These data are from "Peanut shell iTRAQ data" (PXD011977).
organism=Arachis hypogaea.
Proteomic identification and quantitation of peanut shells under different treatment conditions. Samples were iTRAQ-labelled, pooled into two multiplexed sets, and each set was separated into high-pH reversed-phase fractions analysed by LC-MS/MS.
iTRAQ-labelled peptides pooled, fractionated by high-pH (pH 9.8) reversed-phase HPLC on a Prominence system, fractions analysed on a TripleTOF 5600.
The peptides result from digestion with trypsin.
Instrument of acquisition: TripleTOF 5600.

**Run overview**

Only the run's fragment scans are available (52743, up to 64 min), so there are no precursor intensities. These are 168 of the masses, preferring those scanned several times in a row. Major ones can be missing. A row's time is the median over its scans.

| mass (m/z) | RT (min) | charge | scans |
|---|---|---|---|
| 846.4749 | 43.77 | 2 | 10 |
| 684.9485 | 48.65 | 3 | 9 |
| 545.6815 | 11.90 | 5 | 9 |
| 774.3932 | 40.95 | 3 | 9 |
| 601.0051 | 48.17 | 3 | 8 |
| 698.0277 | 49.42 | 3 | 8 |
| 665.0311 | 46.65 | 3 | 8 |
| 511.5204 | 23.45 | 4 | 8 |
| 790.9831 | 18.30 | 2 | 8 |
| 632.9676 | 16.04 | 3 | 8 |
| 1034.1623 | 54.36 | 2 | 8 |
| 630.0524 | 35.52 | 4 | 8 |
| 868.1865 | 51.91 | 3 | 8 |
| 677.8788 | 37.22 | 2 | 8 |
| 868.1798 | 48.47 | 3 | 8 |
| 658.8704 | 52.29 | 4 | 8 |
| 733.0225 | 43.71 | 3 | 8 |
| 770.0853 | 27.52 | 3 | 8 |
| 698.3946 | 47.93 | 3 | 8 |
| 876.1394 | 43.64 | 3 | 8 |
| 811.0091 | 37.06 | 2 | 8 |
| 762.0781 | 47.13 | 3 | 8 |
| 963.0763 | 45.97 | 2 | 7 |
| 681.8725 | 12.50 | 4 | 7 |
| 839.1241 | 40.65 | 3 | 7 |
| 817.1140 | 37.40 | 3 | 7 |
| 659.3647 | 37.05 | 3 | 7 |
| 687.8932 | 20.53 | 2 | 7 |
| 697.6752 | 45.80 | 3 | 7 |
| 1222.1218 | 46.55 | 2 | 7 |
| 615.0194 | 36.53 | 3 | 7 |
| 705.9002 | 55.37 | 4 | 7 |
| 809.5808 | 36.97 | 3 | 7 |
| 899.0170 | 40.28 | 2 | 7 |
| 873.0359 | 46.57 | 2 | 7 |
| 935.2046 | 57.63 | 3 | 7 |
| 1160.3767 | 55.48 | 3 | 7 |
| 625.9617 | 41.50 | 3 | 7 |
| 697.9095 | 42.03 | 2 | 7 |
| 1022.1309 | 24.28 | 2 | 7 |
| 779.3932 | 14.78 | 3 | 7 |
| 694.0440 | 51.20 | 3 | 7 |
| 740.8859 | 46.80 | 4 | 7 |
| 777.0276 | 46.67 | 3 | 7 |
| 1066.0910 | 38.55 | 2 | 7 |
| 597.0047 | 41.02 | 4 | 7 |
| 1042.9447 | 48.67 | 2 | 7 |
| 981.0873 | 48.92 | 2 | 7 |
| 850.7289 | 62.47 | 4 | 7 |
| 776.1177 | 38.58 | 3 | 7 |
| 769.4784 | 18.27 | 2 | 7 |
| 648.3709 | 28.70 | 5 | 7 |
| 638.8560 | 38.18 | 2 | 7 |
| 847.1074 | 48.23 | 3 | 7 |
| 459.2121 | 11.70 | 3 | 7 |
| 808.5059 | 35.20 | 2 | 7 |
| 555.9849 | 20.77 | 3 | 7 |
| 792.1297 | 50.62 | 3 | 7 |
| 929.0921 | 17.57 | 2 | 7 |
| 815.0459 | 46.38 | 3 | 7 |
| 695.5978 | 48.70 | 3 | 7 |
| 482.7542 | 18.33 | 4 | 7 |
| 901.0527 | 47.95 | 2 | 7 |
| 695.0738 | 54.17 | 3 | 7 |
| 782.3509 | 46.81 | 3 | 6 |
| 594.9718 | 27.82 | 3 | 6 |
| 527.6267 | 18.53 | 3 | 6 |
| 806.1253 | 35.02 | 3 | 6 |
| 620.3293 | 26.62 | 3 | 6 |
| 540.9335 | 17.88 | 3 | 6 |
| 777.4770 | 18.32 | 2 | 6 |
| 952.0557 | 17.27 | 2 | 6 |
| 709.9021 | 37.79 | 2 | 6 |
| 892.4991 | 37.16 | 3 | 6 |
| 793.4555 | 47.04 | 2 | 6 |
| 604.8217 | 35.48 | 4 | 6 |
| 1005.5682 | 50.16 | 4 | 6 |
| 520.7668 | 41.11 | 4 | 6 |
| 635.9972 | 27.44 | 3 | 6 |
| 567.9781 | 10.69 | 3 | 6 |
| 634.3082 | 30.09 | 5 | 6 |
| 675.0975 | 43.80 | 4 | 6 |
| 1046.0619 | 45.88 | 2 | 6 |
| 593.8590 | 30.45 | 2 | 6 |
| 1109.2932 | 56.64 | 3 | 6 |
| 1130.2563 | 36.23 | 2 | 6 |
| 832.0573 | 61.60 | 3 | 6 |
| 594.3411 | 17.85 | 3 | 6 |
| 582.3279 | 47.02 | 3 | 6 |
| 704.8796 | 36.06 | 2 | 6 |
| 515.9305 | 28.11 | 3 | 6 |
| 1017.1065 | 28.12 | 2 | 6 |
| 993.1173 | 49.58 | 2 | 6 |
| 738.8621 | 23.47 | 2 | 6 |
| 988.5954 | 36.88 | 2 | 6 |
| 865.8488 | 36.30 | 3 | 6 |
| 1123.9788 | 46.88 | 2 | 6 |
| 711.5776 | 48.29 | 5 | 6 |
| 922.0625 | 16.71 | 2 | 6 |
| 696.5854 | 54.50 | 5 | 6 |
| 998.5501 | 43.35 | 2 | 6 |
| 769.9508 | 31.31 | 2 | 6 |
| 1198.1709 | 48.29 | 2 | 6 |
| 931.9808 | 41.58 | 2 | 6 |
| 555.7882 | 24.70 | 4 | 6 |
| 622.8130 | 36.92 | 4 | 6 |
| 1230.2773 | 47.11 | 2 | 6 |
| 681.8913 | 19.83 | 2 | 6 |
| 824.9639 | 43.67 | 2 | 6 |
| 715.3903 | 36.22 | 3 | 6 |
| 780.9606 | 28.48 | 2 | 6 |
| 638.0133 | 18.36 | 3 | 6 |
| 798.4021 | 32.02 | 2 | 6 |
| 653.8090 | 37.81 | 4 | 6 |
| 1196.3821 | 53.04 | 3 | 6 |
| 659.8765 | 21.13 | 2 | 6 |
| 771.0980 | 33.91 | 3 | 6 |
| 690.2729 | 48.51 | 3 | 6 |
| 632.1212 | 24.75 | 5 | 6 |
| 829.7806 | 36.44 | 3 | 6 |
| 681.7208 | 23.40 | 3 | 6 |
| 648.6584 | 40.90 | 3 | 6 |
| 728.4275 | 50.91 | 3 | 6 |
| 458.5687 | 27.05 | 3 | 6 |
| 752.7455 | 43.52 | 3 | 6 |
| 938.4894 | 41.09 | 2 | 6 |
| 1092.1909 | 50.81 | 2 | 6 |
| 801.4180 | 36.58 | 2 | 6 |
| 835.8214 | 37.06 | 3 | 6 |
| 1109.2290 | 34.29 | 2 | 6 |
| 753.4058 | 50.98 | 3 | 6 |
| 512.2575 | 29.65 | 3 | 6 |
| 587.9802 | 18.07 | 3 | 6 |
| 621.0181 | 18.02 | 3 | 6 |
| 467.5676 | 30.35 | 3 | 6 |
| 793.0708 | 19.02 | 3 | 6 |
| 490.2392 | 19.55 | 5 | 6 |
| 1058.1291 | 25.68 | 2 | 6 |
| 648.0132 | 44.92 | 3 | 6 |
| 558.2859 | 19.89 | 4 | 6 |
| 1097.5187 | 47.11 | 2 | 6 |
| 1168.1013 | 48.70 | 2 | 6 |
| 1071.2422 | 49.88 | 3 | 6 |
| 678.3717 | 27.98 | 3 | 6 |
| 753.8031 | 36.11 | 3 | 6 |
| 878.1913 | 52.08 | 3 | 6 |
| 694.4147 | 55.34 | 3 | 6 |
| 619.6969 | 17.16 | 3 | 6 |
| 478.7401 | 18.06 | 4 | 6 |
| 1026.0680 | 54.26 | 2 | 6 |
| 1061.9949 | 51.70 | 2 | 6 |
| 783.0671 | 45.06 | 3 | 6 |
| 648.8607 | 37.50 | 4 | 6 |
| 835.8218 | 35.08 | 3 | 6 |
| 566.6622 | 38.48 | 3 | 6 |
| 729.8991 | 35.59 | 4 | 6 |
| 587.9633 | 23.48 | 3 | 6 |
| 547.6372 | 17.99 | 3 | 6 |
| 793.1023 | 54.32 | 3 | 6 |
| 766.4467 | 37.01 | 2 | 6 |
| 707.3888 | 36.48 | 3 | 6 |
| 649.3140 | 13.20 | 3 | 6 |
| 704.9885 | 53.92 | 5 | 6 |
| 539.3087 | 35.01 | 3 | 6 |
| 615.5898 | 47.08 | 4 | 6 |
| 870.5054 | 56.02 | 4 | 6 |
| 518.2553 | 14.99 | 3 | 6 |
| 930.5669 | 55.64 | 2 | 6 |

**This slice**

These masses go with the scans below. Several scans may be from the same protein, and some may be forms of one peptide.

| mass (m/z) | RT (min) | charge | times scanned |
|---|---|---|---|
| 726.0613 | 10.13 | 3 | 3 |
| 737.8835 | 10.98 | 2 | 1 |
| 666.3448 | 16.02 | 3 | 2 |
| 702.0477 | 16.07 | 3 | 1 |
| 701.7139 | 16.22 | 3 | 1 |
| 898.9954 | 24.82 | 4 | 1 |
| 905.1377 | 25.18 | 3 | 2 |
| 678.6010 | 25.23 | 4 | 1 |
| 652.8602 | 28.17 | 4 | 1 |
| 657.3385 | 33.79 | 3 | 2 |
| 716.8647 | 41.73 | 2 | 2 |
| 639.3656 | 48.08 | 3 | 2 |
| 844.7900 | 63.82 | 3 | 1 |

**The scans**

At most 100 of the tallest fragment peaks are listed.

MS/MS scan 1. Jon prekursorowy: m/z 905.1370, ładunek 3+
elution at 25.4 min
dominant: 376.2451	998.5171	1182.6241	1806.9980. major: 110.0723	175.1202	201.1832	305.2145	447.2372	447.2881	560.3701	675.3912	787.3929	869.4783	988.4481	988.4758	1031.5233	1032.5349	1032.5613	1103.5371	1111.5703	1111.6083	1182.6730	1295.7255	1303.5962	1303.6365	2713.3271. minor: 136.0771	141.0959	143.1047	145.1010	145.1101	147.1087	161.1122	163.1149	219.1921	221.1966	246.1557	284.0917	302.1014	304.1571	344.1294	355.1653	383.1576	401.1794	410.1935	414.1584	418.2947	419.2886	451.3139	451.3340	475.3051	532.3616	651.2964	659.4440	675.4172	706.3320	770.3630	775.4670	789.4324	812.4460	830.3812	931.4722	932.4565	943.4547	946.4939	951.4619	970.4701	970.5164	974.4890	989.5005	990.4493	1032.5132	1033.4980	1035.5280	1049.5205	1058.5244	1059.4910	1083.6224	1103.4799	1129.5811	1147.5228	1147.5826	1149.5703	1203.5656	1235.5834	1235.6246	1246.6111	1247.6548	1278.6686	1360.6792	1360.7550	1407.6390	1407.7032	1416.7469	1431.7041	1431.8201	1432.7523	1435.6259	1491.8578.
Fragment ions: 175.12 (y_1+); 304.16 (y_2+); 706.33 (y_6+); 988.48 (y_9+); 1103.48 (y_10+); 1303.60 (y_12+); 376.25 (b_1+); 475.31 (b_2+); 675.39 (b_4+); 812.45 (b_5+); 869.48 (b_6+); 998.52 (b_7+); 1111.61 (b_8+); 1182.62 (b_9+); 1295.73 (b_10+); 970.47 (y_9-H2O+); 1491.86 (b_12-H2O+); 970.52 (a_7+); 110.07 (imm H)
Putative peptide: [+304.2054]-AVAEHGELALITVDGPQATTEER isolated at M+2
Match probability: 99%
From: Uncharacterized protein (Ahy_B06g080848, A0A444YJA2)

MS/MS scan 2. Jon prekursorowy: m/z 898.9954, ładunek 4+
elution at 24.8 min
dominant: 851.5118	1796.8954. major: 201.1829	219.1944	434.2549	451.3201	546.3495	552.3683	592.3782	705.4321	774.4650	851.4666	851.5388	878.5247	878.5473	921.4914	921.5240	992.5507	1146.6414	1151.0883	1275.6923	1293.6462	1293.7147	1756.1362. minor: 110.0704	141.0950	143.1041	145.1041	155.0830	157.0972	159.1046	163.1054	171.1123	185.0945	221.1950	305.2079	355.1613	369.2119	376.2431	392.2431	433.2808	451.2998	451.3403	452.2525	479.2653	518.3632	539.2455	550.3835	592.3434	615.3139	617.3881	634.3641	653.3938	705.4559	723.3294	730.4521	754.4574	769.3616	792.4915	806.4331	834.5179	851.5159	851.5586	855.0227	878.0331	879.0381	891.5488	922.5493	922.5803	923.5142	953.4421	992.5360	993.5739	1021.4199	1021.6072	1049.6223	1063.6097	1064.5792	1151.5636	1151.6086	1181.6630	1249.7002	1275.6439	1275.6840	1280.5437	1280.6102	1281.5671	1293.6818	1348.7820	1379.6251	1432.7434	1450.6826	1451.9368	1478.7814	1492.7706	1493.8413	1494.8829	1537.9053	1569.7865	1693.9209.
Fragment ions: 451.32 (y_1+); 552.37 (y_2+); 754.46 (y_4+); 851.52 (y_5+); 922.55 (y_6+); 1021.61 (y_7+); 392.24 (b_1+); 705.46 (b_4+); 792.49 (b_5+); 921.52 (b_6+); 992.55 (b_7+); 1063.61 (b_8+); 1293.68 (b_10+); 1492.77 (y_28-NH3++); 774.47 (b_5-H2O+); 1146.64 (b_9-H2O+); 1275.68 (b_10-H2O+)
Putative peptide: [+304.2054]-SSLISEAATEPSPSPEQGNGSVAAVAPTTTK[+304.2054]
Match probability: 90%
From: Lil3 protein (Ahy_Scaffold1g107066, A0A444WUB3)

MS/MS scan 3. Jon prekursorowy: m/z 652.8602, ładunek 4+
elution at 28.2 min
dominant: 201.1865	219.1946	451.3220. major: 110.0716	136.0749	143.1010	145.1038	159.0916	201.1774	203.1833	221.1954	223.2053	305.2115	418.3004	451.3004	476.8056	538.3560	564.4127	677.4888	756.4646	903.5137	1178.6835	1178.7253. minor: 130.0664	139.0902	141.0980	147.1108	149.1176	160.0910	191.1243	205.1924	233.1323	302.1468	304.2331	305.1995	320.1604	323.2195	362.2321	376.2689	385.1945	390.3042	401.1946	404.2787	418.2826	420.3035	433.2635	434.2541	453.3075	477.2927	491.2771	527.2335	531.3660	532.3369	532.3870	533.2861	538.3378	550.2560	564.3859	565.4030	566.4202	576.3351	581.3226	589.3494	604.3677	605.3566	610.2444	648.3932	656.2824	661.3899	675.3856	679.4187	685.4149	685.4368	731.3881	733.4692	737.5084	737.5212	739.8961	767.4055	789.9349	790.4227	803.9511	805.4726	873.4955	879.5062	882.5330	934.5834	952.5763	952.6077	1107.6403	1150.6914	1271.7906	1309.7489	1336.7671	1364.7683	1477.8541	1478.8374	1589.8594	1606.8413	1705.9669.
Fragment ions: 451.32 (y_1+); 538.36 (y_2+); 685.41 (y_3+); 756.46 (y_4+); 903.51 (y_5+); 737.51 (b_1+); 952.61 (b_3+); 476.81 (b_3++); 1178.68 (b_5+); 1364.77 (b_6+); 1478.84 (b_7+); 803.95 (b_8++); 1705.97 (b_9+); 934.58 (b_3-H2O+); 731.39 (b_7-NH3++); 1589.86 (b_8-NH3+); 159.09 (imm W); 305.21 (intact tag)
Putative peptide: [+304.2054]-K[+304.2054]TNPEWNQVFAFSK[+304.2054]
Match probability: 99%
From: C2 domain-containing protein (Ahy_A02g007528, A0A445ECN7)

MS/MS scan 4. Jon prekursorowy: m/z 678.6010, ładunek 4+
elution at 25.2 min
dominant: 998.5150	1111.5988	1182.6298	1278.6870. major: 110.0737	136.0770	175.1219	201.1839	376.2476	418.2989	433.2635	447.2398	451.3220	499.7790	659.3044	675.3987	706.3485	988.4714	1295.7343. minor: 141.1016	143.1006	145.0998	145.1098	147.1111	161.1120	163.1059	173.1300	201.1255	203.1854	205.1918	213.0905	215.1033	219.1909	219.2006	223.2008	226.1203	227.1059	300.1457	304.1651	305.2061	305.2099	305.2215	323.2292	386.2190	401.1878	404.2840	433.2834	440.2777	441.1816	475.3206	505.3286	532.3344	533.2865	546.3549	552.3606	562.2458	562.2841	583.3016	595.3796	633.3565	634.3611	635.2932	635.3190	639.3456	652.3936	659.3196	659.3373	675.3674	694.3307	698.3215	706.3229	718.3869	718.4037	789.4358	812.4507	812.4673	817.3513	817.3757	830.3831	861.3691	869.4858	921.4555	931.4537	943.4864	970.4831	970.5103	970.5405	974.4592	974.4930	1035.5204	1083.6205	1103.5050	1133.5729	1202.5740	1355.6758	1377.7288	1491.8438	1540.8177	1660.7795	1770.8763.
Fragment ions: 175.12 (y_1+); 304.17 (y_2+); 635.29 (y_5+); 706.35 (y_6+); 931.45 (y_8+); 988.47 (y_9+); 1103.51 (y_10+); 1202.57 (y_11+); 376.25 (b_1+); 475.32 (b_2+); 546.35 (b_3+); 675.40 (b_4+); 812.45 (b_5+); 869.49 (b_6+); 998.52 (b_7+); 1111.60 (b_8+); 1182.63 (b_9+); 1295.73 (b_10+); 817.38 (y_7-NH3+); 1491.84 (b_12-H2O+); 1083.62 (a_8+); 110.07 (imm H)
Putative peptide: [+304.2054]-AVAEHGELALITVDGPQATTEER
Match probability: 99%
From: Uncharacterized protein (Ahy_B06g080848, A0A444YJA2)

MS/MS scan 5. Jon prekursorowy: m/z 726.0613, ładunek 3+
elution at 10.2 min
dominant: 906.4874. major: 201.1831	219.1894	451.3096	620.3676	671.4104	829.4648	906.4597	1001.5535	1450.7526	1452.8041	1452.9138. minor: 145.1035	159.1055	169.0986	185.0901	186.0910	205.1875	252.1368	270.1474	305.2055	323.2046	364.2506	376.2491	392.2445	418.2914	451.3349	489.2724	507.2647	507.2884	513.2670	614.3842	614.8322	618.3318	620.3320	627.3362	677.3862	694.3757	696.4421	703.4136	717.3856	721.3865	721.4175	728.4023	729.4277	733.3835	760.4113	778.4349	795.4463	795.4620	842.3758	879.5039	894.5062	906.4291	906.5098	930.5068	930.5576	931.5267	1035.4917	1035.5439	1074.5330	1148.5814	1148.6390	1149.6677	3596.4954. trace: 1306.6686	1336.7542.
Fragment ions: 451.31 (y_1+); 614.38 (y_2+); 671.41 (y_3+); 829.46 (y_5+); 930.51 (y_6+); 1001.55 (y_7+); 728.40 (y_12++); 392.24 (b_1+); 507.26 (b_2+); 620.37 (b_3+); 721.42 (b_4+); 778.43 (b_5+); 906.49 (b_6+); 627.34 (y_10-NH3++); 760.41 (b_5-H2O+); 364.25 (a_1+); 252.14 (int. PAT-H2O); 270.15 (int. PAT)
Putative peptide: [+304.2054]-SDITGQPATATTGGYK[+304.2054]
Match probability: 99%
From: Nicalin (Ahy_B03g068667, A0A445AAF9)

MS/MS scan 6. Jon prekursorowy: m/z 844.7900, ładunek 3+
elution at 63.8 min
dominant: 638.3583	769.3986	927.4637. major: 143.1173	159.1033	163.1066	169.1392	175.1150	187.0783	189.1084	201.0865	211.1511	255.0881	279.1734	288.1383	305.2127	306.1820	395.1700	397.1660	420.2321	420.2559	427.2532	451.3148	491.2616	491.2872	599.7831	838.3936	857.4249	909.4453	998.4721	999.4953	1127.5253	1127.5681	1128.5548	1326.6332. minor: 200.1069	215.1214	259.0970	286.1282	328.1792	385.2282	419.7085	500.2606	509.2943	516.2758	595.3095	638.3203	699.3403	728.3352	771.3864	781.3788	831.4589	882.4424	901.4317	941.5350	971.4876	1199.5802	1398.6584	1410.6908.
Fragment ions: 420.23 (b_1+); 769.40 (b_4+); 927.46 (b_6+); 998.47 (b_7+); 1127.53 (b_8+); 1326.63 (b_10+); 909.45 (b_15++); 838.39 (b_5-H2O+); 305.21 (intact tag)
Putative peptide: [+304.2054]-DAFMSAAEAQAHGIIDLVAIAN
Match probability: 90%
From: ATP-dependent Clp protease proteolytic subunit (Ahy_A04g018359, A0A445DDF4)

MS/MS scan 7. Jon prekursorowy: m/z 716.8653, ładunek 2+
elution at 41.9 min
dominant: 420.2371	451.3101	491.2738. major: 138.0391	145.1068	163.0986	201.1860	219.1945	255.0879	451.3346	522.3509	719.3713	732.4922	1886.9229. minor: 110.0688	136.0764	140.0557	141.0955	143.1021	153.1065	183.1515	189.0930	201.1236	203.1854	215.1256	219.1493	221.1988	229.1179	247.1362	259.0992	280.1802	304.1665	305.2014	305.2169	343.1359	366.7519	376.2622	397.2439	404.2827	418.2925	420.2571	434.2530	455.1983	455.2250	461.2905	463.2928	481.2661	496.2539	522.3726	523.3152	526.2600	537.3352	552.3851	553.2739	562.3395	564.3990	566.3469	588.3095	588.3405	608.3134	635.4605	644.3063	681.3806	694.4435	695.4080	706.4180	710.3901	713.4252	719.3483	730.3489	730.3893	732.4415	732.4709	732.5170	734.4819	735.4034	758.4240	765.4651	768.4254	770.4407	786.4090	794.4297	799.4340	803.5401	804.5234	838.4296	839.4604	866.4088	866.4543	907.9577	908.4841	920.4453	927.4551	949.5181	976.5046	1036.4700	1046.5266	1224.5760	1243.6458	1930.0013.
Fragment ions: no assignments
Putative peptide: no reliable match

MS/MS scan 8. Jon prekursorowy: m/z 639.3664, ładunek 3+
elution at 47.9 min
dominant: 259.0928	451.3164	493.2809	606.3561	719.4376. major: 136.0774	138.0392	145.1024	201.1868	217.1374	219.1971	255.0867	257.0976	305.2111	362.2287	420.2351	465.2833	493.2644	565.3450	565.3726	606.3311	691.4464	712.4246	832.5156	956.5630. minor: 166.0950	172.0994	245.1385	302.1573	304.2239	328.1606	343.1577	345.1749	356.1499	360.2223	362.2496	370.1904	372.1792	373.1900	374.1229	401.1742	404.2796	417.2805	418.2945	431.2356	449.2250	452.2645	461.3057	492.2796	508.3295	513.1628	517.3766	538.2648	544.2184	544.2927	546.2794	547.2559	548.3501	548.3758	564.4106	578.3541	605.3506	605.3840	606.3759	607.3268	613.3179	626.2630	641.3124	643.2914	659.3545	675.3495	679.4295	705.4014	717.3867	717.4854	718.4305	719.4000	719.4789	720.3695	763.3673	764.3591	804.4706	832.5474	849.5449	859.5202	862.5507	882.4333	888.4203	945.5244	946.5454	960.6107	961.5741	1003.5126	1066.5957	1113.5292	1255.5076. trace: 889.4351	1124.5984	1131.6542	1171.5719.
Fragment ions: 451.32 (y_1+); 508.33 (y_2+); 712.42 (y_4+); 956.56 (y_6+); 362.23 (b_1+); 493.28 (b_2+); 606.36 (b_3+); 719.44 (b_4+); 832.52 (b_5+); 465.28 (a_2+); 578.35 (a_3+); 691.45 (a_4+); 305.21 (intact tag)
Putative peptide: [+304.2054]-GMILIQPFFGGK[+304.2054]
Match probability: 99%
From: Alpha/beta hydrolase fold-3 domain-containing protein (Ahy_B09g100189, A0A444XW04)

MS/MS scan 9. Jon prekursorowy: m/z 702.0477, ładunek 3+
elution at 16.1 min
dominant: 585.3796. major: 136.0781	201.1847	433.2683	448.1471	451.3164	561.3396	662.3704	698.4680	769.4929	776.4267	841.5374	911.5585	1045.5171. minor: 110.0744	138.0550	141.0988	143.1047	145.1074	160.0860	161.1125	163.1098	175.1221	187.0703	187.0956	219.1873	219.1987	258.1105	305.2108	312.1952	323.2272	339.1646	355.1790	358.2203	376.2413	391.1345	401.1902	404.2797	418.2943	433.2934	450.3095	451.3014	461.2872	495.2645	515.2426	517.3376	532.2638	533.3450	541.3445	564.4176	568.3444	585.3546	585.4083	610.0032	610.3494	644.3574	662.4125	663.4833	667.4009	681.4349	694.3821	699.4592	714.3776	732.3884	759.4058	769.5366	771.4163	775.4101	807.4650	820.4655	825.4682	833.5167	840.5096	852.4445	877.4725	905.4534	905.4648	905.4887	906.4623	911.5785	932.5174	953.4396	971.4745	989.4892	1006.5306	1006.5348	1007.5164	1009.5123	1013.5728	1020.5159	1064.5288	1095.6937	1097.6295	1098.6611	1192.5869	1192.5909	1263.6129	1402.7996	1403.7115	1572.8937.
Fragment ions: 175.12 (y_1+); 585.38 (y_5+); 698.47 (y_6+); 769.49 (y_7+); 911.56 (y_9+); 1097.63 (y_11+); 433.27 (b_1+); 561.34 (b_2+); 662.37 (b_3+); 776.43 (b_4+); 905.46 (b_5+); 1006.53 (b_6+); 1192.59 (b_8+); 1263.61 (b_9+); 568.34 (y_5-NH3+); 681.43 (y_6-NH3+); 376.24 (y_7-H2O++); 644.36 (b_3-H2O+); 759.41 (b_4-NH3+); 989.49 (b_6-NH3+); 1045.52 (b_7-H2O+); 533.35 (a_2+); 877.47 (a_5+); 258.11 (int. GEA); 312.20 (int. PIT); 906.46 (b_5+ M+1)
Putative peptide: [+304.2054]-QQTNETGEAAAIPITVR isolated at M+1
Match probability: 99%
From: DNA replication licensing factor MCM5 (Ahy_A01g001332, A0A445EN43)

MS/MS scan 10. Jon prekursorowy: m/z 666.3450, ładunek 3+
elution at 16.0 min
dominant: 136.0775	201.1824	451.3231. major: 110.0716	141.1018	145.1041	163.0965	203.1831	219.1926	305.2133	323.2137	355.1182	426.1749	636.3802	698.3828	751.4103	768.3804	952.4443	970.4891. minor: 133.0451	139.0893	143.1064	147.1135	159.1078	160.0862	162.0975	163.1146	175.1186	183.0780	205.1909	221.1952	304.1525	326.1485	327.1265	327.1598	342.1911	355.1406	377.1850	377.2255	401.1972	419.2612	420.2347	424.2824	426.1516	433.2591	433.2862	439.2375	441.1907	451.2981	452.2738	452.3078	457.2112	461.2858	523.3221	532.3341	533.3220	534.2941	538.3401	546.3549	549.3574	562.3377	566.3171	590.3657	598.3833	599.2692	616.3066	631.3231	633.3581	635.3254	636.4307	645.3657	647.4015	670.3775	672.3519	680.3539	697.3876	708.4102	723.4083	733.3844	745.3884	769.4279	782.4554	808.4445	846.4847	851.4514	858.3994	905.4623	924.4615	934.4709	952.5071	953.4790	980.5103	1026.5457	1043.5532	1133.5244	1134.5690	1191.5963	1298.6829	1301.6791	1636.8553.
Fragment ions: 451.32 (y_1+); 636.38 (y_3+); 751.41 (y_4+); 452.27 (b_1+); 566.32 (b_3+); 768.38 (b_5+); 970.49 (b_7+); 1133.52 (b_8+); 562.34 (y_2-NH3+); 846.48 (y_5-H2O+); 635.33 (b_4-H2O+); 952.44 (b_7-H2O+); 424.28 (a_1+); 136.08 (imm Y)
Putative peptide: [+304.2054]-FGGSDTTYIDGQK[+304.2054]
Match probability: 95%
From: CG-1 domain-containing protein (Ahy_A10g050816, A0A445BAK6)

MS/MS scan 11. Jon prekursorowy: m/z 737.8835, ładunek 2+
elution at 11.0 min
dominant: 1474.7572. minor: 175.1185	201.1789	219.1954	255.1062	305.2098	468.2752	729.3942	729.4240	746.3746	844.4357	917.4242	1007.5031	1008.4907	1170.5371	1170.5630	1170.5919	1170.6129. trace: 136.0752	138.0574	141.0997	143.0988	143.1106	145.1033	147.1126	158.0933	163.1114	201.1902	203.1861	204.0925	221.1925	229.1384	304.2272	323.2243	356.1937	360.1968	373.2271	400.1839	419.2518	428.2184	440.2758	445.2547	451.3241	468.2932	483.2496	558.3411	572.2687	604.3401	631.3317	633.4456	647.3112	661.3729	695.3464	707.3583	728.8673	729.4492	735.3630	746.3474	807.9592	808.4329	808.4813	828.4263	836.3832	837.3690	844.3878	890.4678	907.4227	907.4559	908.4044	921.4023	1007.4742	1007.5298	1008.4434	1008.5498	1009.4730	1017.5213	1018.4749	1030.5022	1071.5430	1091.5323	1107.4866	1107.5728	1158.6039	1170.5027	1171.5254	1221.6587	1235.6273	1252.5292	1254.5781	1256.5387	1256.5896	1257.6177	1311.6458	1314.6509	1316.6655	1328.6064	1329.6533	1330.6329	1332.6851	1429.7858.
Fragment ions: 175.12 (y_1+); 445.25 (y_4+); 558.34 (y_5+); 729.39 (y_7+); 844.44 (y_8+); 1007.50 (y_9+); 468.28 (b_1+); 631.33 (b_2+); 746.37 (b_3+); 917.42 (b_5+); 1030.50 (b_6+); 158.09 (y_1-NH3+); 428.22 (y_4-NH3+); 440.28 (a_1+); 728.87 (precursor-H2O++); 1474.76 (precursor+); 136.08 (imm Y); 305.21 (intact tag)
Putative peptide: [+304.2054]-YYDGNLQAAR
Match probability: 99%
From: RING-type domain-containing protein (Ahy_B10g106212, A0A444XA30)

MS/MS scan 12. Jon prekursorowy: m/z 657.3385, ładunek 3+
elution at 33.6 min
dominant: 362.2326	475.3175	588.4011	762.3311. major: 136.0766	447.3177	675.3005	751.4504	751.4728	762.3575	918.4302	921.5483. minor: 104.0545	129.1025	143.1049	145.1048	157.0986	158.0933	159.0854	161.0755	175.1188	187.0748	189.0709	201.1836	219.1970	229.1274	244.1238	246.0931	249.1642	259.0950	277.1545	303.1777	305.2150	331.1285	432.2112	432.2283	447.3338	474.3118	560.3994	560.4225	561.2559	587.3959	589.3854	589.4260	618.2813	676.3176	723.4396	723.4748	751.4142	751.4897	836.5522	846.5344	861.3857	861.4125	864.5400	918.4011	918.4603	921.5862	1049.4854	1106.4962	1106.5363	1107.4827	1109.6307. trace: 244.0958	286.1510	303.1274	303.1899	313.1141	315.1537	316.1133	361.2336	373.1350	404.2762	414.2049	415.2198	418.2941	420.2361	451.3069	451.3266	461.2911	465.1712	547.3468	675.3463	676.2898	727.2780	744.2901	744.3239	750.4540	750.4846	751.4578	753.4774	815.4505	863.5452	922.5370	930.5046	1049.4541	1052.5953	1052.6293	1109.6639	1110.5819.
Fragment ions: 175.12 (y_1+); 303.18 (y_3+); 432.23 (y_4+); 561.26 (y_5+); 618.28 (y_6+); 675.30 (y_7+); 762.33 (y_8+); 861.41 (y_9+); 918.43 (y_10+); 1049.45 (y_11+); 1106.50 (y_12+); 362.23 (b_1+); 475.32 (b_2+); 588.40 (b_3+); 751.47 (b_4+); 864.54 (b_5+); 921.59 (b_6+); 1052.60 (b_7+); 1109.63 (b_8+); 158.09 (y_1-NH3+); 229.13 (y_2-NH3+); 286.15 (y_3-NH3+); 414.20 (y_4-H2O+); 744.32 (y_8-H2O+); 846.53 (b_5-H2O+); 447.32 (a_2+); 560.40 (a_3+); 836.55 (a_5+); 129.10 (int. GV-CO); 157.10 (int. GV); 161.08 (int. GM-CO); 189.07 (int. GM); 277.15 (int. LY); 316.11 (int. GEE); 373.14 (int. GGEE); 104.05 (imm M); 136.08 (imm Y)
Putative peptide: [+304.2054]-GLLYLGMGVSGGEEGAR
Match probability: 99%
From: 6-phosphogluconate dehydrogenase, decarboxylating (Ahy_A04g020728, A0A445DIG0)

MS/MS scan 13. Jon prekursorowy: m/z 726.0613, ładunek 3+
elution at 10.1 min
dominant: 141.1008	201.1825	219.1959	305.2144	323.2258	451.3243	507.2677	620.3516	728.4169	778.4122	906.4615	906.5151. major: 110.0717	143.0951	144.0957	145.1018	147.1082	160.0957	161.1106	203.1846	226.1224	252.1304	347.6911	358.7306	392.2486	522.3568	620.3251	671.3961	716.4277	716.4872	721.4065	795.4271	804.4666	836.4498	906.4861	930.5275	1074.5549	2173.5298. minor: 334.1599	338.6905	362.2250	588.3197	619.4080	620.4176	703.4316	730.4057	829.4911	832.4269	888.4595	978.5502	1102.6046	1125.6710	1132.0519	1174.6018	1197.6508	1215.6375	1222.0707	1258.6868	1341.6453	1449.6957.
Same precursor as scan 5 and at about the same time. The peaks in common include scan 5's b_1+, b_2+, b_4+, b_6+, y_3+ and y_6+.
Fragment ions: 451.32 (y_1+); 671.40 (y_3+); 728.42 (y_4+); 930.53 (y_6+); 1102.60 (y_8+); 392.25 (b_1+); 507.27 (b_2+); 620.35 (b_3+); 721.41 (b_4+); 778.41 (b_5+); 906.49 (b_6+); 1074.55 (b_8+); 888.46 (b_6-H2O+); 305.21 (intact tag)
Putative peptide: [+304.2054]-SDITGQPATATTGGYK[+304.2054]
Match probability: 99%
From: Nicalin (Ahy_B03g068667, A0A445AAF9)

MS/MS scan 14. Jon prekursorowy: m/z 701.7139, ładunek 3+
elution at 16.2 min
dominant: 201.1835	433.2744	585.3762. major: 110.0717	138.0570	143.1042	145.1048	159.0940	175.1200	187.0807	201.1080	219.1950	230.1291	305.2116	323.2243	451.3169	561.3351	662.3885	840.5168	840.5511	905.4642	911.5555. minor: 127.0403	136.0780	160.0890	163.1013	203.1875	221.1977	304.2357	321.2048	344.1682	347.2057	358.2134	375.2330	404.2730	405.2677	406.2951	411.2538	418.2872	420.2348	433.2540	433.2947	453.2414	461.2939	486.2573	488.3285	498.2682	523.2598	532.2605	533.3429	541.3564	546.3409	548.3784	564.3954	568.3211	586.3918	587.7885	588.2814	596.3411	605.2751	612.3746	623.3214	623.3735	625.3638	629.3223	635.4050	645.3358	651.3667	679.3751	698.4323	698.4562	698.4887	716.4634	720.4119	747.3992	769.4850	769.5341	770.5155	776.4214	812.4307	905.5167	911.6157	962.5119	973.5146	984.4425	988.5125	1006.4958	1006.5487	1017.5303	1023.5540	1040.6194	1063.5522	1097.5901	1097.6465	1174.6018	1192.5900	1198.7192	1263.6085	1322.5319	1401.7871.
Fragment ions: 175.12 (y_1+); 375.23 (y_3+); 488.33 (y_4+); 585.38 (y_5+); 698.46 (y_6+); 769.49 (y_7+); 840.52 (y_8+); 911.56 (y_9+); 1040.62 (y_10+); 1097.65 (y_11+); 433.27 (b_1+); 561.34 (b_2+); 662.39 (b_3+); 776.42 (b_4+); 905.46 (b_5+); 1006.50 (b_6+); 1063.55 (b_7+); 1192.59 (b_8+); 1263.61 (b_9+); 358.21 (y_3-NH3+); 988.51 (b_6-H2O+); 533.34 (a_2+)
Putative peptide: [+304.2054]-QQTNETGEAAAIPITVR
Match probability: 99%
From: DNA replication licensing factor MCM5 (Ahy_A01g001332, A0A445EN43)

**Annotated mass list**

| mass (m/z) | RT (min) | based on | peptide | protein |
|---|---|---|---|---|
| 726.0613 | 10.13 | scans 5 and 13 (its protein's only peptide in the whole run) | [+304.2054]-SDITGQPATATTGGYK[+304.2054] | Nicalin (A0A445AAF9) (rests on one peptide) |
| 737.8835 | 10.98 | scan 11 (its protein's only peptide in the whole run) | [+304.2054]-YYDGNLQAAR | RING-type domain-containing protein (A0A444XA30) (rests on one peptide) |
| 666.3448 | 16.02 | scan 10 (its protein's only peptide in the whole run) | [+304.2054]-FGGSDTTYIDGQK[+304.2054] | CG-1 domain-containing protein (A0A445BAK6) (rests on one peptide) |
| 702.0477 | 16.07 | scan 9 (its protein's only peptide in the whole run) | [+304.2054]-QQTNETGEAAAIPITVR isolated at M+1 | DNA replication licensing factor MCM5 (A0A445EN43) (rests on one peptide) |
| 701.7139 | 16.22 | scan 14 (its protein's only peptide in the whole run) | [+304.2054]-QQTNETGEAAAIPITVR | DNA replication licensing factor MCM5 (A0A445EN43) (rests on one peptide) |
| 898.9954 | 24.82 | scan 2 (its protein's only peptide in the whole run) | [+304.2054]-SSLISEAATEPSPSPEQGNGSVAAVAPTTTK[+304.2054] | Lil3 protein (A0A444WUB3) (rests on one peptide) |
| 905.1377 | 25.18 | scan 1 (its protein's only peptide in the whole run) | [+304.2054]-AVAEHGELALITVDGPQATTEER isolated at M+2 | Uncharacterized protein (A0A444YJA2) (rests on one peptide) |
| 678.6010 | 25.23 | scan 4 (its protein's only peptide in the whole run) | [+304.2054]-AVAEHGELALITVDGPQATTEER | Uncharacterized protein (A0A444YJA2) (rests on one peptide) |
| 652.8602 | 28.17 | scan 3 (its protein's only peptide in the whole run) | [+304.2054]-K[+304.2054]TNPEWNQVFAFSK[+304.2054] | C2 domain-containing protein (A0A445ECN7) (rests on one peptide) |
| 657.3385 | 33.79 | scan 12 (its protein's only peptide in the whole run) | [+304.2054]-GLLYLGMGVSGGEEGAR | 6-phosphogluconate dehydrogenase, decarboxylating (A0A445DIG0) (rests on one peptide) |
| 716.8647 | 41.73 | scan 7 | unknown | - |
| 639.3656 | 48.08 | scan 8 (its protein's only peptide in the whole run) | [+304.2054]-GMILIQPFFGGK[+304.2054] | Alpha/beta hydrolase fold-3 domain-containing protein (A0A444XW04) (rests on one peptide) |
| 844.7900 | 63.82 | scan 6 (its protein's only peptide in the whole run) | [+304.2054]-DAFMSAAEAQAHGIIDLVAIAN | ATP-dependent Clp protease proteolytic subunit (A0A445DDF4) (rests on one peptide) |